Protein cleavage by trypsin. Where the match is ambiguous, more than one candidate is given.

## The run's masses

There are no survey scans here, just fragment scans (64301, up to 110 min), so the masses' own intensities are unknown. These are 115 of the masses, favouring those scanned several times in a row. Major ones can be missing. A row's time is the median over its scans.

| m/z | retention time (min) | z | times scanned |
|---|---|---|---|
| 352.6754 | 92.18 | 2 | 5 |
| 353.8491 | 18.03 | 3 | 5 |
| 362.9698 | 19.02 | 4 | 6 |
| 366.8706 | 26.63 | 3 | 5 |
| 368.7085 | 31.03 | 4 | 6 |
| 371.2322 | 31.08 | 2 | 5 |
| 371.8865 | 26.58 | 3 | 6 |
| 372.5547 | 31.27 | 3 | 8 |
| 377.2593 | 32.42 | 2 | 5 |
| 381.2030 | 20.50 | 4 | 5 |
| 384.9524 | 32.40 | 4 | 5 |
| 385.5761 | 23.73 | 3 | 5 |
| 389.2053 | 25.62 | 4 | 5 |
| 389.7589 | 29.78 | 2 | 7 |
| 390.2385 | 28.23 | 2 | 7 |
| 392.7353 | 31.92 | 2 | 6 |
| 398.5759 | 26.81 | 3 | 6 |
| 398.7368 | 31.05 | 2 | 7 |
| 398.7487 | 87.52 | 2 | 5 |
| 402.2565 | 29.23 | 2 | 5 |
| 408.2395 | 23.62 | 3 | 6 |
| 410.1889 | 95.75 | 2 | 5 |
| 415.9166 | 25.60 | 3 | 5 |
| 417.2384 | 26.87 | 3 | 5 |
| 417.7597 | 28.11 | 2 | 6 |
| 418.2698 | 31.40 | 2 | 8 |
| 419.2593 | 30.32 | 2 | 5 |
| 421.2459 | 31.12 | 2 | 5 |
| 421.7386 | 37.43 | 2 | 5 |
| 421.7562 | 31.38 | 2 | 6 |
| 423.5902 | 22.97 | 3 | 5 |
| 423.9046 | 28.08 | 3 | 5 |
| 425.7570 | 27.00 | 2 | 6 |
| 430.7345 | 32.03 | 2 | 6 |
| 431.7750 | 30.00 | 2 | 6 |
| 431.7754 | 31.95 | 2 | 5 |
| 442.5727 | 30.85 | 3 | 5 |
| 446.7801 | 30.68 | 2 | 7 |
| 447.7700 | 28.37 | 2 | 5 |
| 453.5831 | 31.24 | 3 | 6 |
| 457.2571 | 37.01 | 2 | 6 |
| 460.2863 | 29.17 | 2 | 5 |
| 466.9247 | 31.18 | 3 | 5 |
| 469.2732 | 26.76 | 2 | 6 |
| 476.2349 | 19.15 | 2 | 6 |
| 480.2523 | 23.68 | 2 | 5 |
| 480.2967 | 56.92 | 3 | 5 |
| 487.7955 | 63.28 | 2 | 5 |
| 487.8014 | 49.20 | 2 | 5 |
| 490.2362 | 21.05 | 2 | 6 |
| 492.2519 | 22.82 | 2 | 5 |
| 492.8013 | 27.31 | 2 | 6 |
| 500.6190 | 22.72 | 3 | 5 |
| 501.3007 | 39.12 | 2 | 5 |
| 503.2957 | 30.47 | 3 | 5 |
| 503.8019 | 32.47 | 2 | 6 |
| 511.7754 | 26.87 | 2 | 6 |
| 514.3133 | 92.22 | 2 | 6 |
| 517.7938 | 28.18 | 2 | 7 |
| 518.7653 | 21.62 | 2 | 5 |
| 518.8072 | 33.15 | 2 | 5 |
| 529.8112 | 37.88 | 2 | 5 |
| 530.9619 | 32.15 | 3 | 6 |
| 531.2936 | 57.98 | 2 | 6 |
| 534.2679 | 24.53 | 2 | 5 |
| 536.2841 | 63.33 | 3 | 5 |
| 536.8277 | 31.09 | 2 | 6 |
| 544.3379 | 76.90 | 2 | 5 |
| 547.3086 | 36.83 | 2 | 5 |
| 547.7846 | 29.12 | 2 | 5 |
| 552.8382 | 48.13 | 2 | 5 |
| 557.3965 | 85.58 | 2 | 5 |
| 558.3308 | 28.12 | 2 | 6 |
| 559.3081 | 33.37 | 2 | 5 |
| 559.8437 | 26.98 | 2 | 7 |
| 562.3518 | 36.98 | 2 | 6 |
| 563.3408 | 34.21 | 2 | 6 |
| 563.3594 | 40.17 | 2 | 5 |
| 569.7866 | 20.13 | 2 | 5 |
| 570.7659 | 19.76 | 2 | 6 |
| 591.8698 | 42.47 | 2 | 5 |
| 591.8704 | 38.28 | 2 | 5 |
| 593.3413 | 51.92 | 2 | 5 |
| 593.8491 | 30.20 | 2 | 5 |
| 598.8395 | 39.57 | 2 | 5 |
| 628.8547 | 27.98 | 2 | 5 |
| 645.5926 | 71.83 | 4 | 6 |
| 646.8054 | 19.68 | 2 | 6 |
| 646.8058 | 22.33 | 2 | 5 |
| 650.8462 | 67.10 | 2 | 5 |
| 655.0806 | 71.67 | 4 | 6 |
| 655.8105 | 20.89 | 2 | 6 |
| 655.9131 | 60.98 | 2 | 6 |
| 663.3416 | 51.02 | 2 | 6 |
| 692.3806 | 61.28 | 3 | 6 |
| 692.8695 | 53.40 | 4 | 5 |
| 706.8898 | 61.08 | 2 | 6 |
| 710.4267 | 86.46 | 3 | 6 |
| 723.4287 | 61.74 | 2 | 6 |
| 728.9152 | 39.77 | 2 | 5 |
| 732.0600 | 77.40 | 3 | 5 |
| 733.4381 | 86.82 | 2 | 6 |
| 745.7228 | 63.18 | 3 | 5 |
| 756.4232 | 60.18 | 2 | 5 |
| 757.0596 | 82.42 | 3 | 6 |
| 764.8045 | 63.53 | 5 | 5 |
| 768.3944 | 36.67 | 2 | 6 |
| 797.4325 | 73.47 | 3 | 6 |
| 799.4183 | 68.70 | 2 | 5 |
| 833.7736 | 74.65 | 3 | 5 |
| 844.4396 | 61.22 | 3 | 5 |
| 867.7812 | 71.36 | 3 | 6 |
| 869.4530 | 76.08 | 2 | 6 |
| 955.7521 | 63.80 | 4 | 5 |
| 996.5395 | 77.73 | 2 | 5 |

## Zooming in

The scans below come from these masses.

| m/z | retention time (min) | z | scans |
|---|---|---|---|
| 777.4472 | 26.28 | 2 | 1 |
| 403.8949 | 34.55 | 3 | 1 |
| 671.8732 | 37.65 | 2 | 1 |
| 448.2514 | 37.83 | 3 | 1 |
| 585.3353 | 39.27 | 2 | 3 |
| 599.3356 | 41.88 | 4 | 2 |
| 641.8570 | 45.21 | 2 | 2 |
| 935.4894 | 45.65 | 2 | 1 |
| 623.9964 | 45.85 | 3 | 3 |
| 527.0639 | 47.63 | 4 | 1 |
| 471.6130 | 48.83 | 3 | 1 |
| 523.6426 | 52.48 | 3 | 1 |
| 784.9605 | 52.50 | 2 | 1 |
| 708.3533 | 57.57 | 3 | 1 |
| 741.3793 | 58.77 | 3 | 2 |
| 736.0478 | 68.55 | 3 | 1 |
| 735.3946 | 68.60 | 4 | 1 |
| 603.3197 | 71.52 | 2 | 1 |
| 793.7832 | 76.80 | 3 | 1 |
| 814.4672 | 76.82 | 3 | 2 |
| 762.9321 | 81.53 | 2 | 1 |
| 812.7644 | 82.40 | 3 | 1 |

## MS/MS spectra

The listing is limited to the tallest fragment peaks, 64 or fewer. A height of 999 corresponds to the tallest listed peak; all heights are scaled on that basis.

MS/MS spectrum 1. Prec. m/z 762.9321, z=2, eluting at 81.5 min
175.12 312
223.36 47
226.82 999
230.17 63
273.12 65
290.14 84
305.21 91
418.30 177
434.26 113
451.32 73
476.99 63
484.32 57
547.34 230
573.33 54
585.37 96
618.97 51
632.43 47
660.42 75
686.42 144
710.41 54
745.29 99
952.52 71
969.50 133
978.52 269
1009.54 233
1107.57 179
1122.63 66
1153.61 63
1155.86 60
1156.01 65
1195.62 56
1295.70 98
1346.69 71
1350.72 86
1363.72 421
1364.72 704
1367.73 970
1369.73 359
Fragment assignments: y1 at 175.12, y2 at 290.14, y5 at 573.33, y6 at 686.42, y8 at 978.52, y9 at 1107.57, b1 at 418.30, b2 at 547.34, b3 at 710.41, b5 at 952.52, b6 at 1009.54, b7 at 1122.63, y2-NH3 at 273.12, tag ion at 305.21
Plausible peptides:
1. (+304.21)-LEYELGIIDR, 99%

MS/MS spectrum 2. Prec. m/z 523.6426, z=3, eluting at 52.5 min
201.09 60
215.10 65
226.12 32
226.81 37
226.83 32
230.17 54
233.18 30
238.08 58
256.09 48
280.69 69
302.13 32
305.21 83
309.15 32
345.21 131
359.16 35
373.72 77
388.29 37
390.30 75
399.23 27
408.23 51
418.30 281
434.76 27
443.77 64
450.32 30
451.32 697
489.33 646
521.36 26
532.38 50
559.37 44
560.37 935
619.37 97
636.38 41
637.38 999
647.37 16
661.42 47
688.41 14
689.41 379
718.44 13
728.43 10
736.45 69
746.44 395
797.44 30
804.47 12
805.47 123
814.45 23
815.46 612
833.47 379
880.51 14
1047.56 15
Fragment assignments: y1 at 451.32, y3 at 637.38, y4 at 736.45, y6 at 880.51, b1 at 418.30, b2 at 489.33, b3 at 560.37, b4 at 689.41, b5 at 746.44, b6 at 833.47, b8 at 1047.56, y3-H2O at 619.37, y4-H2O at 718.44, y5-H2O at 805.47, b5-H2O at 728.43, b6-H2O at 815.46, a1 at 390.30, a3 at 532.38, a4 at 661.42, int AE at 201.09, int VD at 215.10, int SVD at 302.13, int GSVD at 359.16, tag ion at 305.21
Plausible peptides:
1. (+304.21)-LAAEGSVDAK(+304.21), 99%

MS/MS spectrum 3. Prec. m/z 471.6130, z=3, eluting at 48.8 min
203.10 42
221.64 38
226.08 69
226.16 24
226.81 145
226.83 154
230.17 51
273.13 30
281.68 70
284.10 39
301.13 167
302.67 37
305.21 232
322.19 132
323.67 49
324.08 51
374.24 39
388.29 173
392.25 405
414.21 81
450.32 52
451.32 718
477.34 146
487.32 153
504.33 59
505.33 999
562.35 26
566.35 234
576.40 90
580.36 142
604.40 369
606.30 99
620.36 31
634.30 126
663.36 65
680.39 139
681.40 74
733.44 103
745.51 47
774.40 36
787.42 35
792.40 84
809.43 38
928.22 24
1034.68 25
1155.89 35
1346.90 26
Fragment assignments: y1 at 451.32, y1++ at 226.16, y2 at 566.35, y3 at 680.39, y4 at 809.43, b1 at 392.25, b2 at 505.33, b3 at 604.40, b4 at 733.44, y3-NH3 at 663.36, y4-NH3 at 792.40, b2-H2O at 487.32, a2 at 477.34, a3 at 576.40, tag ion at 305.21
Plausible peptides:
1. (+304.21)-SLVENDK(+304.21), 98%

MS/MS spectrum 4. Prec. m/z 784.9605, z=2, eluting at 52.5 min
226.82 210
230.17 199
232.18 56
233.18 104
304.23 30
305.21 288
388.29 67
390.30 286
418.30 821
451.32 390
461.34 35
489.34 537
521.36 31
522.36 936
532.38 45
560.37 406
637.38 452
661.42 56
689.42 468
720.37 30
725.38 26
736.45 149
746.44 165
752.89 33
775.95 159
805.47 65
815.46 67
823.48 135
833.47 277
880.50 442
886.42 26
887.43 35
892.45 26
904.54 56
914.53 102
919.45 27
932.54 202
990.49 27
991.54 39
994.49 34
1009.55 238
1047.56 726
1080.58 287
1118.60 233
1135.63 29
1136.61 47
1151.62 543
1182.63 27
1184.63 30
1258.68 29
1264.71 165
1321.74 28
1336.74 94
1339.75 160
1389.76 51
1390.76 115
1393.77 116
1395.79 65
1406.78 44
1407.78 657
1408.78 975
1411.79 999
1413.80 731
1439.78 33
The same neutral mass as scan 2, at another charge and at about the same time. The peaks in common include that scan's b4, b5, b6, b8, y1, y3, y4 and y6.
Fragment assignments: y1 at 451.32, y2 at 522.36, y3 at 637.38, y4 at 736.45, y5 at 823.48, y6 at 880.50, y7 at 1009.55, y8 at 1080.58, y9 at 1151.62, b1 at 418.30, b2 at 489.34, b3 at 560.37, b4 at 689.42, b5 at 746.44, b6 at 833.47, b7 at 932.54, b8 at 1047.56, b9 at 1118.60, y5-H2O at 805.47, y7-H2O at 991.54, b6-H2O at 815.46, b7-H2O at 914.53, a1 at 390.30, a2 at 461.34, a3 at 532.38, a4 at 661.42, a7 at 904.54, parent-H2O++ at 775.95, tag ion at 305.21
Plausible peptides:
1. (+304.21)-LAAEGSVDAK(+304.21), 99%

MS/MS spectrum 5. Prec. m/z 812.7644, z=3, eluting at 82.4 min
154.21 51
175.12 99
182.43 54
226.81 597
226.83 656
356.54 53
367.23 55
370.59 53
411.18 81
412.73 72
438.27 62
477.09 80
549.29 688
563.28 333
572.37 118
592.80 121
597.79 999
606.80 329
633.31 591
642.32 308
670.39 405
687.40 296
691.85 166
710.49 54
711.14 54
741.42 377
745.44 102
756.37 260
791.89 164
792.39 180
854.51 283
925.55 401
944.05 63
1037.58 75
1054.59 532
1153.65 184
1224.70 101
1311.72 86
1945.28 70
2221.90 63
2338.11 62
Fragment assignments: y1 at 175.12, y6 at 670.39, y7 at 741.42, y8 at 854.51, y9 at 925.55, y10 at 1054.59, y11 at 1153.65, y12 at 1224.70, y13 at 1311.72, b3 at 572.37, b4 at 687.40, b5++ at 412.73, b8++ at 563.28, b9++ at 606.80, b10++ at 642.32, b11++ at 691.85, b12++ at 756.37, b13++ at 791.89, b9-H2O++ at 597.79, b10-H2O++ at 633.31, int PGVI at 367.23, b13++ isotope at 792.39
Plausible peptides:
1. (+304.21)-GPLDHD(-18.01)GFSAVEAIAPGVIER, 85%

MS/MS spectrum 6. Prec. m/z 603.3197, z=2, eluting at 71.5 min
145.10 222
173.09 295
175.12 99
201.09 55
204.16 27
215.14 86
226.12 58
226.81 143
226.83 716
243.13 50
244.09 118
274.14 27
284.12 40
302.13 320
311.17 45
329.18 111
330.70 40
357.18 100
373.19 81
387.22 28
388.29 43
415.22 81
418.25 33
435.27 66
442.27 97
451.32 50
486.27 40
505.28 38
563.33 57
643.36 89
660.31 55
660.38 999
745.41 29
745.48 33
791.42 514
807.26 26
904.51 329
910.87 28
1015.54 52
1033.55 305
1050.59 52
Fragment assignments: y1 at 175.12, y3 at 435.27, y4 at 563.33, y5 at 660.38, y5++ at 330.70, y6 at 791.42, y7 at 904.51, y8 at 1033.55, b2 at 173.09, b3 at 302.13, b4 at 415.22, y3-NH3 at 418.25, y5-NH3 at 643.36, y8-H2O at 1015.54, b3-H2O at 284.12, a2 at 145.10, a3 at 274.14, a4 at 387.22, int AE at 201.09, int EI-CO at 215.14, int PQ at 226.12, int EI at 243.13, int PQF at 373.19, int PQFL at 486.27
Plausible peptides:
1. TAEIMPQFLR, 99%

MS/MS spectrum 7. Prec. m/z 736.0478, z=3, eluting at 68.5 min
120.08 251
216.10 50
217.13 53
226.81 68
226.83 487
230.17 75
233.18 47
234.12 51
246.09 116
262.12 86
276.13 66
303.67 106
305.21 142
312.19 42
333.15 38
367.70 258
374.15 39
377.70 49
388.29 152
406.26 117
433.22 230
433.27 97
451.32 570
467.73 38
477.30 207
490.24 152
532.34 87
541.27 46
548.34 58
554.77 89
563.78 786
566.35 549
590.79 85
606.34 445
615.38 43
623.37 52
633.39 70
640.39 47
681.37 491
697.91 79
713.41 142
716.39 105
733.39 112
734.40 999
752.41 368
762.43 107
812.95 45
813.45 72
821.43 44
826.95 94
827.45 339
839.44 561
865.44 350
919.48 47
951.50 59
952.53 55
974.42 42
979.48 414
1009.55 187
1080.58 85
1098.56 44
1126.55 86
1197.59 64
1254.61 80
Fragment assignments: y1 at 451.32, y2 at 566.35, y3 at 681.37, y4 at 752.41, y5 at 839.44, y6 at 952.53, y7 at 1009.55, y8 at 1080.58, b1 at 406.26, b2 at 477.30, b3 at 606.34, b4 at 734.40, b5 at 865.44, b6 at 979.48, b7 at 1126.55, b8 at 1197.59, b9 at 1254.61, y2-H2O at 548.34, y4-H2O++ at 367.70, y5-H2O at 821.43, b4-H2O at 716.39, a7 at 1098.56, int NF-CO at 234.12, int MN at 246.09, int NF at 262.12, int FAG at 276.13, int NFA at 333.15, int QMN at 374.15, Imm-F at 120.08, tag ion at 305.21
Plausible peptides:
1. (+304.21)-TAEQMNFAGLSADDK(+304.21), 99%
Probably mixed in: (+304.21)-GAVTVDK(+304.21)DEEPFNTNFDK(+304.21) (4+, m/z 735.39): b2 at 433.27, b3 at 532.34, b4 at 633.39, y3 at 713.41, y4 at 827.45

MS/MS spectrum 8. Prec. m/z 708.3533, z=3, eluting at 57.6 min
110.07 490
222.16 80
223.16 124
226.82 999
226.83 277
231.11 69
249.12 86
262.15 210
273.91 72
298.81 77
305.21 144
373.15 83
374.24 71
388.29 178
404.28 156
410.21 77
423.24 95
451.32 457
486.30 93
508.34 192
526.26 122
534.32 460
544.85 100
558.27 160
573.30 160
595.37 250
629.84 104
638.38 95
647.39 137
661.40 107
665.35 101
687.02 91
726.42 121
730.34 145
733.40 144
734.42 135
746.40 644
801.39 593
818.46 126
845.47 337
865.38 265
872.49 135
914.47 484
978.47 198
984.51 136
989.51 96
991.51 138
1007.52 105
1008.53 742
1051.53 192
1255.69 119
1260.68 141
Fragment assignments: y2 at 262.15, y8 at 865.38, y9 at 978.47, y10++ at 558.27, b3 at 534.32, b5 at 746.40, b6 at 845.47, b7 at 1008.53, b8++ at 573.30, b9++ at 629.84, b10++ at 665.35, y7-CH4SO at 730.34, y8-CH4SO at 801.39, y9-CH4SO at 914.47, y10-CH4SO at 1051.53, y10-CH4SO++ at 526.26, parent-CH4SO+++ at 687.02, Imm-H at 110.07, tag ion at 305.21
Plausible peptides:
1. (+304.21)-SAAPDVYHLANM(+15.99)AAESR, 99%

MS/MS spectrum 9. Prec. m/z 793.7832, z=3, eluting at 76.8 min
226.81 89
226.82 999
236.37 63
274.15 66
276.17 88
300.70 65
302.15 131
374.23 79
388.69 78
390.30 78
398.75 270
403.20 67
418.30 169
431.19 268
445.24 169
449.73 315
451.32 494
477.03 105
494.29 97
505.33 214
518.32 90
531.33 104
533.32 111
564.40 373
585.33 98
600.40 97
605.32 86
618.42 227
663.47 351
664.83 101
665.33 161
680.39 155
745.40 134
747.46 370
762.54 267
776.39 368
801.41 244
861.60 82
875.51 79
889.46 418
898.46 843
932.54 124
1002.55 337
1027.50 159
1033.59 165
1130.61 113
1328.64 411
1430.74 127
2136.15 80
Fragment assignments: y1 at 451.32, y2 at 564.40, y3 at 663.47, y4 at 762.54, y5 at 861.60, b3 at 605.32, b5 at 776.39, b6 at 889.46, b7 at 1002.55, b8 at 1130.61, y10-H2O++ at 680.39
Plausible peptides:
1. (+304.21)-DANGNILQDGDTVVVIK(+304.21), 99%

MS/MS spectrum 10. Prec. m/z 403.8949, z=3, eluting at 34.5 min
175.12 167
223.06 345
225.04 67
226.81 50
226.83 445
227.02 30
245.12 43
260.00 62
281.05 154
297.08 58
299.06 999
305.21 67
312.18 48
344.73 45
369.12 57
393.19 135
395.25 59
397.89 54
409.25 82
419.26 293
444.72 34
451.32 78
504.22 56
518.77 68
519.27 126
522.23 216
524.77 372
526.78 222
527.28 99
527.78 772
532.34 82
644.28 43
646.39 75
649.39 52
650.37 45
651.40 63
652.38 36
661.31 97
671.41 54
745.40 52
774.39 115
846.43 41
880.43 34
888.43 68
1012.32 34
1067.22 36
Fragment assignments: y1 at 175.12, y3 at 393.19, y4 at 522.23, b1 at 419.26, b2 at 532.34, b3++ at 344.73, b4++ at 409.25, y2-NH3 at 245.12, y4-H2O at 504.22, y5-NH3 at 661.31, y6-NH3 at 774.39, b3-NH3 at 671.41, parent-H2O+++ at 397.89, tag ion at 305.21
Plausible peptides:
1. (+304.21)-NLREMSR, 85%

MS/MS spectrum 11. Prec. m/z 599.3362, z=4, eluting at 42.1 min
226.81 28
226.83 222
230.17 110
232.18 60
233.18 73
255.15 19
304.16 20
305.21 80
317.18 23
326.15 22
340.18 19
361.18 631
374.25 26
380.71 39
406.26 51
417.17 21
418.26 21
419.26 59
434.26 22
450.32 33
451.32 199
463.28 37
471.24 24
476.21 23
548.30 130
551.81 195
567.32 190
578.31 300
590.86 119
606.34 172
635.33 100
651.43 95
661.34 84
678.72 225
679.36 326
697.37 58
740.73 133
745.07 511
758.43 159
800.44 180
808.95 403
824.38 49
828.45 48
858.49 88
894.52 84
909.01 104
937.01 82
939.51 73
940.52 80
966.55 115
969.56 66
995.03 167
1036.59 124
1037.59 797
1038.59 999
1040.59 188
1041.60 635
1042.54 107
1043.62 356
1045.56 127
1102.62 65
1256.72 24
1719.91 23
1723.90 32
Fragment assignments: y2 at 304.16, y3 at 361.18, y4 at 476.21, y7 at 1102.62, y7++ at 551.81, y11++ at 758.43, y12++ at 808.95, y13++ at 858.49, y14++ at 909.01, y14+++ at 606.34, y16++ at 995.03, b1 at 406.26, b2 at 463.28, b3 at 578.31, b4 at 679.36, b14+++ at 678.72, b16+++ at 740.73, y12-NH3++ at 800.44, b4-H2O at 661.34, tag ion at 305.21
Plausible peptides:
1. (+304.21)-TGDTVTGTVRPPK(+304.21)DGER, 99%

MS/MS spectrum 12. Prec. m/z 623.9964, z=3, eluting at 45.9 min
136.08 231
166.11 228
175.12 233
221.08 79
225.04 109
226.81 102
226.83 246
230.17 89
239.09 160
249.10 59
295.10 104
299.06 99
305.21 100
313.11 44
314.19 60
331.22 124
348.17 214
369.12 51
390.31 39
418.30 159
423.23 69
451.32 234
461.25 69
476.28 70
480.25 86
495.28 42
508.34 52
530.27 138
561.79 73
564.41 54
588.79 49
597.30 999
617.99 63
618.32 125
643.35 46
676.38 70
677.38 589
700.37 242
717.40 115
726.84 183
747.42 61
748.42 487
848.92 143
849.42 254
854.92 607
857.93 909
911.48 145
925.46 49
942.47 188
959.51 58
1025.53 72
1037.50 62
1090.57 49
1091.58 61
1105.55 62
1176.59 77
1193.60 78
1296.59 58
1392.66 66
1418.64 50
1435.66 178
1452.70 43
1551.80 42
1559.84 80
Fragment assignments: y1 at 175.12, y2 at 331.22, y2++ at 166.11, y6 at 717.40, y7++ at 423.23, y8 at 959.51, y8++ at 480.25, y9++ at 561.79, y10 at 1193.60, y10++ at 597.30, y13 at 1452.70, y13++ at 726.84, b1 at 418.30, b4 at 677.38, b5 at 748.42, b6 at 911.48, b7 at 1025.53, y2-NH3 at 314.19, y4-NH3 at 530.27, y5-NH3 at 643.35, y6-NH3 at 700.37, y8-NH3 at 942.47, y9-NH3 at 1105.55, y10-NH3 at 1176.59, y10-NH3++ at 588.79, y13-NH3 at 1435.66, a1 at 390.31, parent-H2O+++ at 617.99, parent-NH3+++ at 618.32, Imm-Y at 136.08, tag ion at 305.21
Plausible peptides:
1. (+304.21)-IGSDAYNQGLSERR, 99%

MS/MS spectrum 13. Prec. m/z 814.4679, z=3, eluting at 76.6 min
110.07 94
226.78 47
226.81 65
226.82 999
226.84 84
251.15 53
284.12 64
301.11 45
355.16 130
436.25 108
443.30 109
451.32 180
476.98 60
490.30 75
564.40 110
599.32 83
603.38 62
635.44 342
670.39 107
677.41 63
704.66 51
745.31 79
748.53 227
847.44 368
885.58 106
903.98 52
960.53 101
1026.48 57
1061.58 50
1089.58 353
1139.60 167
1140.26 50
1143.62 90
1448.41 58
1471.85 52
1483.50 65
Fragment assignments: y1 at 451.32, y2 at 564.40, y3 at 635.44, y4 at 748.53, y5 at 885.58, y5++ at 443.30, b2 at 490.30, b3 at 603.38, b5 at 847.44, b6 at 960.53, b7 at 1089.58, b13++ at 903.98, a7 at 1061.58, int IH at 251.15, int PEQ at 355.16, Imm-H at 110.07
Plausible peptides:
1. (+304.21)-GQIQ(+0.98)DIEPEQIHLAIK(+304.21), 95%

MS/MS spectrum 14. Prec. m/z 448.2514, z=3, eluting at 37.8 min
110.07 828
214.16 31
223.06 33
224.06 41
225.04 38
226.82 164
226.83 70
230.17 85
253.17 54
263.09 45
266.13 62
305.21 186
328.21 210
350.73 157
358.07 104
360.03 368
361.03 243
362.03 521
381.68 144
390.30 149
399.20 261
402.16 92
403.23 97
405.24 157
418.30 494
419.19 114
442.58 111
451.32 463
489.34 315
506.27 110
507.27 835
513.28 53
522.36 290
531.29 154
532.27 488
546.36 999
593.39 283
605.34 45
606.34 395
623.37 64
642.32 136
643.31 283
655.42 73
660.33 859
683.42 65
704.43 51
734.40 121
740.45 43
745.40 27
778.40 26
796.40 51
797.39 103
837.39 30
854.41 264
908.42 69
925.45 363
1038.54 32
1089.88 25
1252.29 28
Fragment assignments: y2 at 263.09, y3 at 419.19, y4 at 532.27, y5 at 660.33, y6 at 797.39, y6++ at 399.20, y7 at 854.41, y8 at 925.45, b1 at 418.30, b2 at 489.34, b3 at 546.36, b4 at 683.42, y3-NH3 at 402.16, y5-H2O at 642.32, y5-NH3 at 643.31, y7-NH3 at 837.39, y8-NH3 at 908.42, a1 at 390.30, a4 at 655.42, parent-NH3+++ at 442.58, int HQ at 266.13, int QLRD at 513.28, Imm-H at 110.07, tag ion at 305.21
Plausible peptides:
1. (+304.21)-LAGHQLRDE, 99%

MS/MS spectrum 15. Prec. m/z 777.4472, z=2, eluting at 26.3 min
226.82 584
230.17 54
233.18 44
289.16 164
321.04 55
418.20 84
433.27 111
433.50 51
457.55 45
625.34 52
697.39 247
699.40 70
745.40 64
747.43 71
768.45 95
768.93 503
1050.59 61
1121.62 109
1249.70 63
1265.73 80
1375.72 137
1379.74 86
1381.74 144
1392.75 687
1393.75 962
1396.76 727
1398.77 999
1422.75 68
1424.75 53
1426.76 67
Fragment assignments: y2 at 289.16, y3 at 418.20, y7 at 1121.62, b1 at 433.27, b6 at 1265.73, parent-H2O++ at 768.45, parent-NH3++ at 768.93
Plausible peptides:
1. (+304.21)-QAAK(+304.21)EENR, 98%

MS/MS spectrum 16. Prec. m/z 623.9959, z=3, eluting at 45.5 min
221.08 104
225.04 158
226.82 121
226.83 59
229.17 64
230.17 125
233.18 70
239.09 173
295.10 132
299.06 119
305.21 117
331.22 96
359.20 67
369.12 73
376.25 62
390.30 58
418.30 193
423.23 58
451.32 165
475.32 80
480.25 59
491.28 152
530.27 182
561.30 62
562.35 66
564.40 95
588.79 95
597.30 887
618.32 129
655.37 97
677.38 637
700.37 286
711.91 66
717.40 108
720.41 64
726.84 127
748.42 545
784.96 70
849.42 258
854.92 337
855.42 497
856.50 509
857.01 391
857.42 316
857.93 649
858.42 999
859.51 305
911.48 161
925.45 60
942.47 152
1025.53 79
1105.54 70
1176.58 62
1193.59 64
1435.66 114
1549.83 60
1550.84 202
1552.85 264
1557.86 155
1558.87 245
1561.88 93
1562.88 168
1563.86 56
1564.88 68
The same precursor as scan 12 and at about the same time. The peaks in common include scan 12's b7, y2, y6, y7++, y8++, y10, y10++ and y13++.
Fragment assignments: y2 at 331.22, y6 at 717.40, y6++ at 359.20, y7++ at 423.23, y8++ at 480.25, y10 at 1193.59, y10++ at 597.30, y13++ at 726.84, b1 at 418.30, b2 at 475.32, b3 at 562.35, b4 at 677.38, b5 at 748.42, b6 at 911.48, b7 at 1025.53, y4-NH3 at 530.27, y6-NH3 at 700.37, y8-NH3 at 942.47, y9-NH3 at 1105.54, y10-NH3 at 1176.58, y10-NH3++ at 588.79, y13-NH3 at 1435.66, a1 at 390.30, parent-NH3+++ at 618.32, tag ion at 305.21
Plausible peptides:
1. (+304.21)-IGSDAYNQGLSERR, 99%

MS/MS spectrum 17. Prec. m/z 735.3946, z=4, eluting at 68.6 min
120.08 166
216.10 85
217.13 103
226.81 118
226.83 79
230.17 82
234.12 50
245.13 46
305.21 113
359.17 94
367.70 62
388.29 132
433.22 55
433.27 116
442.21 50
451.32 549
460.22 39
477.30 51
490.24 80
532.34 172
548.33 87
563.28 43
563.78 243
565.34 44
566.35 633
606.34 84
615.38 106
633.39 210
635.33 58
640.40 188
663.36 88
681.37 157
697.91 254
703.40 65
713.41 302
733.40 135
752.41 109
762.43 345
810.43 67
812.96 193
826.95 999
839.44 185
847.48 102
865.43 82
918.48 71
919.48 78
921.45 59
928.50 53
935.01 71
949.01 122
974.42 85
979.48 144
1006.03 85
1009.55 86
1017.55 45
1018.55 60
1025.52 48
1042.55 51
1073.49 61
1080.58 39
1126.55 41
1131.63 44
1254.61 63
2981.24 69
Fragment assignments: y1 at 451.32, y2 at 566.35, y3 at 713.41, y5 at 928.50, y6 at 1042.55, b2 at 433.27, b3 at 532.34, b4 at 633.39, b6 at 847.48, b7++ at 640.40, b8++ at 697.91, b9++ at 762.43, b10++ at 826.95, b12++ at 949.01, b13++ at 1006.03, y2-H2O at 548.33, y4-NH3 at 810.43, y6-NH3 at 1025.52, y8-NH3++ at 635.33, b4-H2O at 615.38, int NT at 216.10, int PF-CO at 217.13, int PF at 245.13, int PFN at 359.17, int PFNT at 460.22, int DK(+304.21)D at 663.36, Imm-F at 120.08, tag ion at 305.21
Plausible peptides:
1. (+304.21)-GAVTVDK(+304.21)DEEPFNTNFDK(+304.21), 99%
Probably mixed in: (+304.21)-TAEQMNFAGLSADDK(+304.21) (3+, m/z 736.05): b2 at 477.30, b3 at 606.34, y3 at 681.37, y4 at 752.41, y5 at 839.44, b5 at 865.43, b6 at 979.48, y7 at 1009.55, y8 at 1080.58, b7 at 1126.55, b9 at 1254.61

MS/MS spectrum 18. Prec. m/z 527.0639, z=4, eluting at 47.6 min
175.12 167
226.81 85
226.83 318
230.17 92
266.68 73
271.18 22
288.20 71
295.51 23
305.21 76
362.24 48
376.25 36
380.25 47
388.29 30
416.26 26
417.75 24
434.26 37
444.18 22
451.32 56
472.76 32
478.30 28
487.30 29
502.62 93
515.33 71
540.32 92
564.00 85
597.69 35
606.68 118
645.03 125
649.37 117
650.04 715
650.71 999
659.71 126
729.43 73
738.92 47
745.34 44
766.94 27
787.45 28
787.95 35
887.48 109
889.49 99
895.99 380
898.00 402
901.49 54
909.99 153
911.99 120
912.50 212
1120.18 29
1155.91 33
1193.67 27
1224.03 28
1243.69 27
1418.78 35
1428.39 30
Fragment assignments: y1 at 175.12, y2 at 288.20, y3 at 416.26, y4 at 487.30, y6 at 729.43, y10++ at 738.92, y11++ at 787.45, b1 at 376.25, b2++ at 266.68, b6++ at 472.76, b8+++ at 502.62, b9+++ at 540.32, b10+++ at 564.00, b11+++ at 606.68, y2-NH3 at 271.18, b2-NH3 at 515.33, tag ion at 305.21, y11++ isotope at 787.95
Plausible peptides:
1. (+304.21)-ARPQ(+0.98)GEK(+304.21)ELAQLR, 95%

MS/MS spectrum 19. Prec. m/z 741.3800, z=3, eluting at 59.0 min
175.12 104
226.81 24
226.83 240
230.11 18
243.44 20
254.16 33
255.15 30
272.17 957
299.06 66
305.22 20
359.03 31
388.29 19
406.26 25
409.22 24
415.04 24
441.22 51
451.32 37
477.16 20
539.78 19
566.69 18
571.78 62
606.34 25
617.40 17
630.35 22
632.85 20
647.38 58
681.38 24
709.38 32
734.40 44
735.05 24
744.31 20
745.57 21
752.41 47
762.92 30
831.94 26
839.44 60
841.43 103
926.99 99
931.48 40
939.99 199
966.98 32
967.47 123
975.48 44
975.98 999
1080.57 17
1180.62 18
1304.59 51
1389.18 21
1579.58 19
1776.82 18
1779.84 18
Against scan 7, the neutral mass is about 16.00 Da heavier. Shared peaks include scan 7's b1, b3, b4, y1, y3, y4, y5 and y8.
Fragment assignments: y1 at 451.32, y3 at 681.38, y4 at 752.41, y5 at 839.44, y8 at 1080.57, b1 at 406.26, b3 at 606.34, b4 at 734.40, b6-CH4SO at 931.48, tag ion at 305.22
Plausible peptides:
1. (+304.21)-TAEQM(+15.99)NFAGLSADDK(+304.21), 90%

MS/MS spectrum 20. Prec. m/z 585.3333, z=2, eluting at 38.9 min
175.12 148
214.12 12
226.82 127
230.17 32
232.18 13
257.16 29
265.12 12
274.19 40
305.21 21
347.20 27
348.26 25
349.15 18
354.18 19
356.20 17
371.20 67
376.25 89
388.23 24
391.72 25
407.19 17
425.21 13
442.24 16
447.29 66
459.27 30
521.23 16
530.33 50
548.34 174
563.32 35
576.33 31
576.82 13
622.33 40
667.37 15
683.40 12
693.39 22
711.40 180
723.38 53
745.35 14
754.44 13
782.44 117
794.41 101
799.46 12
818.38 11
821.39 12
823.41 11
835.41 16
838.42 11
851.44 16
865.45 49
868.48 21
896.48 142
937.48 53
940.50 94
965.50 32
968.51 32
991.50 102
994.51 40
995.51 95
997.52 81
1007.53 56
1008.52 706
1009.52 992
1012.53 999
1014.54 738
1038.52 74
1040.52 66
Fragment assignments: y1 at 175.12, y2 at 274.19, y3 at 388.23, y4 at 459.27, y5 at 622.33, y6 at 723.38, y7 at 794.41, b1 at 376.25, b2 at 447.29, b3 at 548.34, b4 at 711.40, b5 at 782.44, b6 at 896.48, y2-NH3 at 257.16, y3-NH3 at 371.20, y4-NH3 at 442.24, b3-H2O at 530.33, b4-H2O at 693.39, a1 at 348.26, a4 at 683.40, a5 at 754.44, a6 at 868.48, parent-H2O++ at 576.33, parent-NH3++ at 576.82, int YAN at 349.15, int ATYA at 407.19, tag ion at 305.21
Plausible peptides:
1. (+304.21)-AATYANVR, 99%

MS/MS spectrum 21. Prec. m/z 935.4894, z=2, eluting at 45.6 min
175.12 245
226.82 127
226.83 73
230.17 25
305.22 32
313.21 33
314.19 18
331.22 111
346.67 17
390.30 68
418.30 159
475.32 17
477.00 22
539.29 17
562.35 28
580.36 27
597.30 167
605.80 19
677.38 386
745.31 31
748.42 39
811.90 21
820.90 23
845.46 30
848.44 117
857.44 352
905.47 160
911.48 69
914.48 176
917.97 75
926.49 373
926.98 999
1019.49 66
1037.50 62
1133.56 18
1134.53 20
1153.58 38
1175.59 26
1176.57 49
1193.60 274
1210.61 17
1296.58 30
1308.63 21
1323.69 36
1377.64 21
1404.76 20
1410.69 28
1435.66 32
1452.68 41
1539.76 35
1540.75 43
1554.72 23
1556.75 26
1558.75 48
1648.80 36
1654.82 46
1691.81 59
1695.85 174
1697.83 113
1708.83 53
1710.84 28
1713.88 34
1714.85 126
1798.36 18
Same neutral mass as scan 16, at another charge and at about the same time. Recurring here: scan 16's b2, b3, b4, b5, b6, y2, y10 and y10++.
Fragment assignments: y1 at 175.12, y2 at 331.22, y7 at 845.46, y10 at 1193.60, y10++ at 597.30, y11 at 1308.63, y13 at 1452.68, b1 at 418.30, b2 at 475.32, b3 at 562.35, b4 at 677.38, b5 at 748.42, b6 at 911.48, b8 at 1153.58, b9 at 1210.61, b10 at 1323.69, b12 at 1539.76, b13 at 1695.85, b13++ at 848.44, y2-H2O at 313.21, y2-NH3 at 314.19, y10-H2O at 1175.59, y10-NH3 at 1176.57, y12-H2O at 1377.64, y13-NH3 at 1435.66, a1 at 390.30, parent-H2O++ at 926.49, parent-NH3++ at 926.98, tag ion at 305.22, b12 isotope at 1540.75
Plausible peptides:
1. (+304.21)-IGSDAYNQGLSERR, 99%

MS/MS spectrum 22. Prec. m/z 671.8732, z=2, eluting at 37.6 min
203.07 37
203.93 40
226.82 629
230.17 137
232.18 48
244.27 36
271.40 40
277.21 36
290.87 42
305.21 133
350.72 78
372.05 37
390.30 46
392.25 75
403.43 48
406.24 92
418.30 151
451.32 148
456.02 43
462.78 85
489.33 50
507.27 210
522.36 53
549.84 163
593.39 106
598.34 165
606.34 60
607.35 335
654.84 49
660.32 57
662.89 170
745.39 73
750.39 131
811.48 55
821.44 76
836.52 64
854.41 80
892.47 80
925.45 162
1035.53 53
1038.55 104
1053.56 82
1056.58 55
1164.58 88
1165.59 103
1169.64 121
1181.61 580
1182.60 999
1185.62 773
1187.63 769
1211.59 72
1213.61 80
Same neutral mass as scan 14, in a different charge state and at about the same time. Recurring here: scan 14's b1, b2, y5, y7 and y8.
Fragment assignments: y5 at 660.32, y7 at 854.41, y8 at 925.45, b1 at 418.30, b2 at 489.33, b5 at 811.48, b5++ at 406.24, b6++ at 462.78, b8++ at 598.34, a1 at 390.30, tag ion at 305.21
Plausible peptides:
1. (+304.21)-LAGHQLRDE, 90%

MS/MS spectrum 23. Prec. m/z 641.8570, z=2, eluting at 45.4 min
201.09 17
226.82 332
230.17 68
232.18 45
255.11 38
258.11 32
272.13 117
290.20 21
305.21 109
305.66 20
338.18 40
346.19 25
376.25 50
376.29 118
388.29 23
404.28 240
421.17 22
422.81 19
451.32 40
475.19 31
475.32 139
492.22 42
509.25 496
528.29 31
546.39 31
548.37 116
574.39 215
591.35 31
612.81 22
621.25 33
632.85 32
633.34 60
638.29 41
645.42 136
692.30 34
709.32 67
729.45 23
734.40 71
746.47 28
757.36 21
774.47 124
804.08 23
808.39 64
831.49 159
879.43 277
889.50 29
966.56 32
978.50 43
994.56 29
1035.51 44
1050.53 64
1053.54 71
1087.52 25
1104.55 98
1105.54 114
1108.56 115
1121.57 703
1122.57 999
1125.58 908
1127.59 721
Fragment assignments: y4 at 509.25, y5 at 638.29, y6 at 709.32, y7 at 808.39, y8 at 879.43, b1 at 404.28, b2 at 475.32, b3 at 574.39, b4 at 645.42, b5 at 774.47, b6 at 831.49, b7 at 994.56, y2-NH3 at 272.13, y4-NH3 at 492.22, y5-NH3 at 621.25, y6-NH3 at 692.30, a1 at 376.29, a3 at 546.39, a5 at 746.47, a7 at 966.56, parent-H2O++ at 632.85, parent-NH3++ at 633.34, int AEG at 258.11, int AEGY at 421.17, tag ion at 305.21
Plausible peptides:
1. (+304.21)-VAVAEGYNR, 99%

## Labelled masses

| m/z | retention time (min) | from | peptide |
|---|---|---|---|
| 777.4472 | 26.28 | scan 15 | (+304.21)-QAAK(+304.21)EENR |
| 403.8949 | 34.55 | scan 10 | (+304.21)-NLREMSR |
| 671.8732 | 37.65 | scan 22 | (+304.21)-LAGHQLRDE |
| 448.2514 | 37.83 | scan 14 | (+304.21)-LAGHQLRDE |
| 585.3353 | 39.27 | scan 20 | (+304.21)-AATYANVR |
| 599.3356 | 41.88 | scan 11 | (+304.21)-TGDTVTGTVRPPK(+304.21)DGER |
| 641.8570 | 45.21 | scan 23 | (+304.21)-VAVAEGYNR |
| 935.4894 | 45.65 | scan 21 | (+304.21)-IGSDAYNQGLSERR |
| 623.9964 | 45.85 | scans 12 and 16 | (+304.21)-IGSDAYNQGLSERR |
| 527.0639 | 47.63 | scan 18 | (+304.21)-ARPQ(+0.98)GEK(+304.21)ELAQLR |
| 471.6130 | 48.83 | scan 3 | (+304.21)-SLVENDK(+304.21) |
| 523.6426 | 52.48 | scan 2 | (+304.21)-LAAEGSVDAK(+304.21) |
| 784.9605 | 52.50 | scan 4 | (+304.21)-LAAEGSVDAK(+304.21) |
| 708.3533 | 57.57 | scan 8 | (+304.21)-SAAPDVYHLANM(+15.99)AAESR |
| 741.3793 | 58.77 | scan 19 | (+304.21)-TAEQM(+15.99)NFAGLSADDK(+304.21) |
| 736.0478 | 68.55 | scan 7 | (+304.21)-TAEQMNFAGLSADDK(+304.21) |
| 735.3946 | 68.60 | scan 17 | (+304.21)-GAVTVDK(+304.21)DEEPFNTNFDK(+304.21) |
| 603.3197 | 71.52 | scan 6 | TAEIMPQFLR |
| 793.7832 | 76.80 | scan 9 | (+304.21)-DANGNILQDGDTVVVIK(+304.21) |
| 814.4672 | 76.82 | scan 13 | (+304.21)-GQIQ(+0.98)DIEPEQIHLAIK(+304.21) |
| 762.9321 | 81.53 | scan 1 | (+304.21)-LEYELGIIDR |
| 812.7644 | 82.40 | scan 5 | (+304.21)-GPLDHD(-18.01)GFSAVEAIAPGVIER |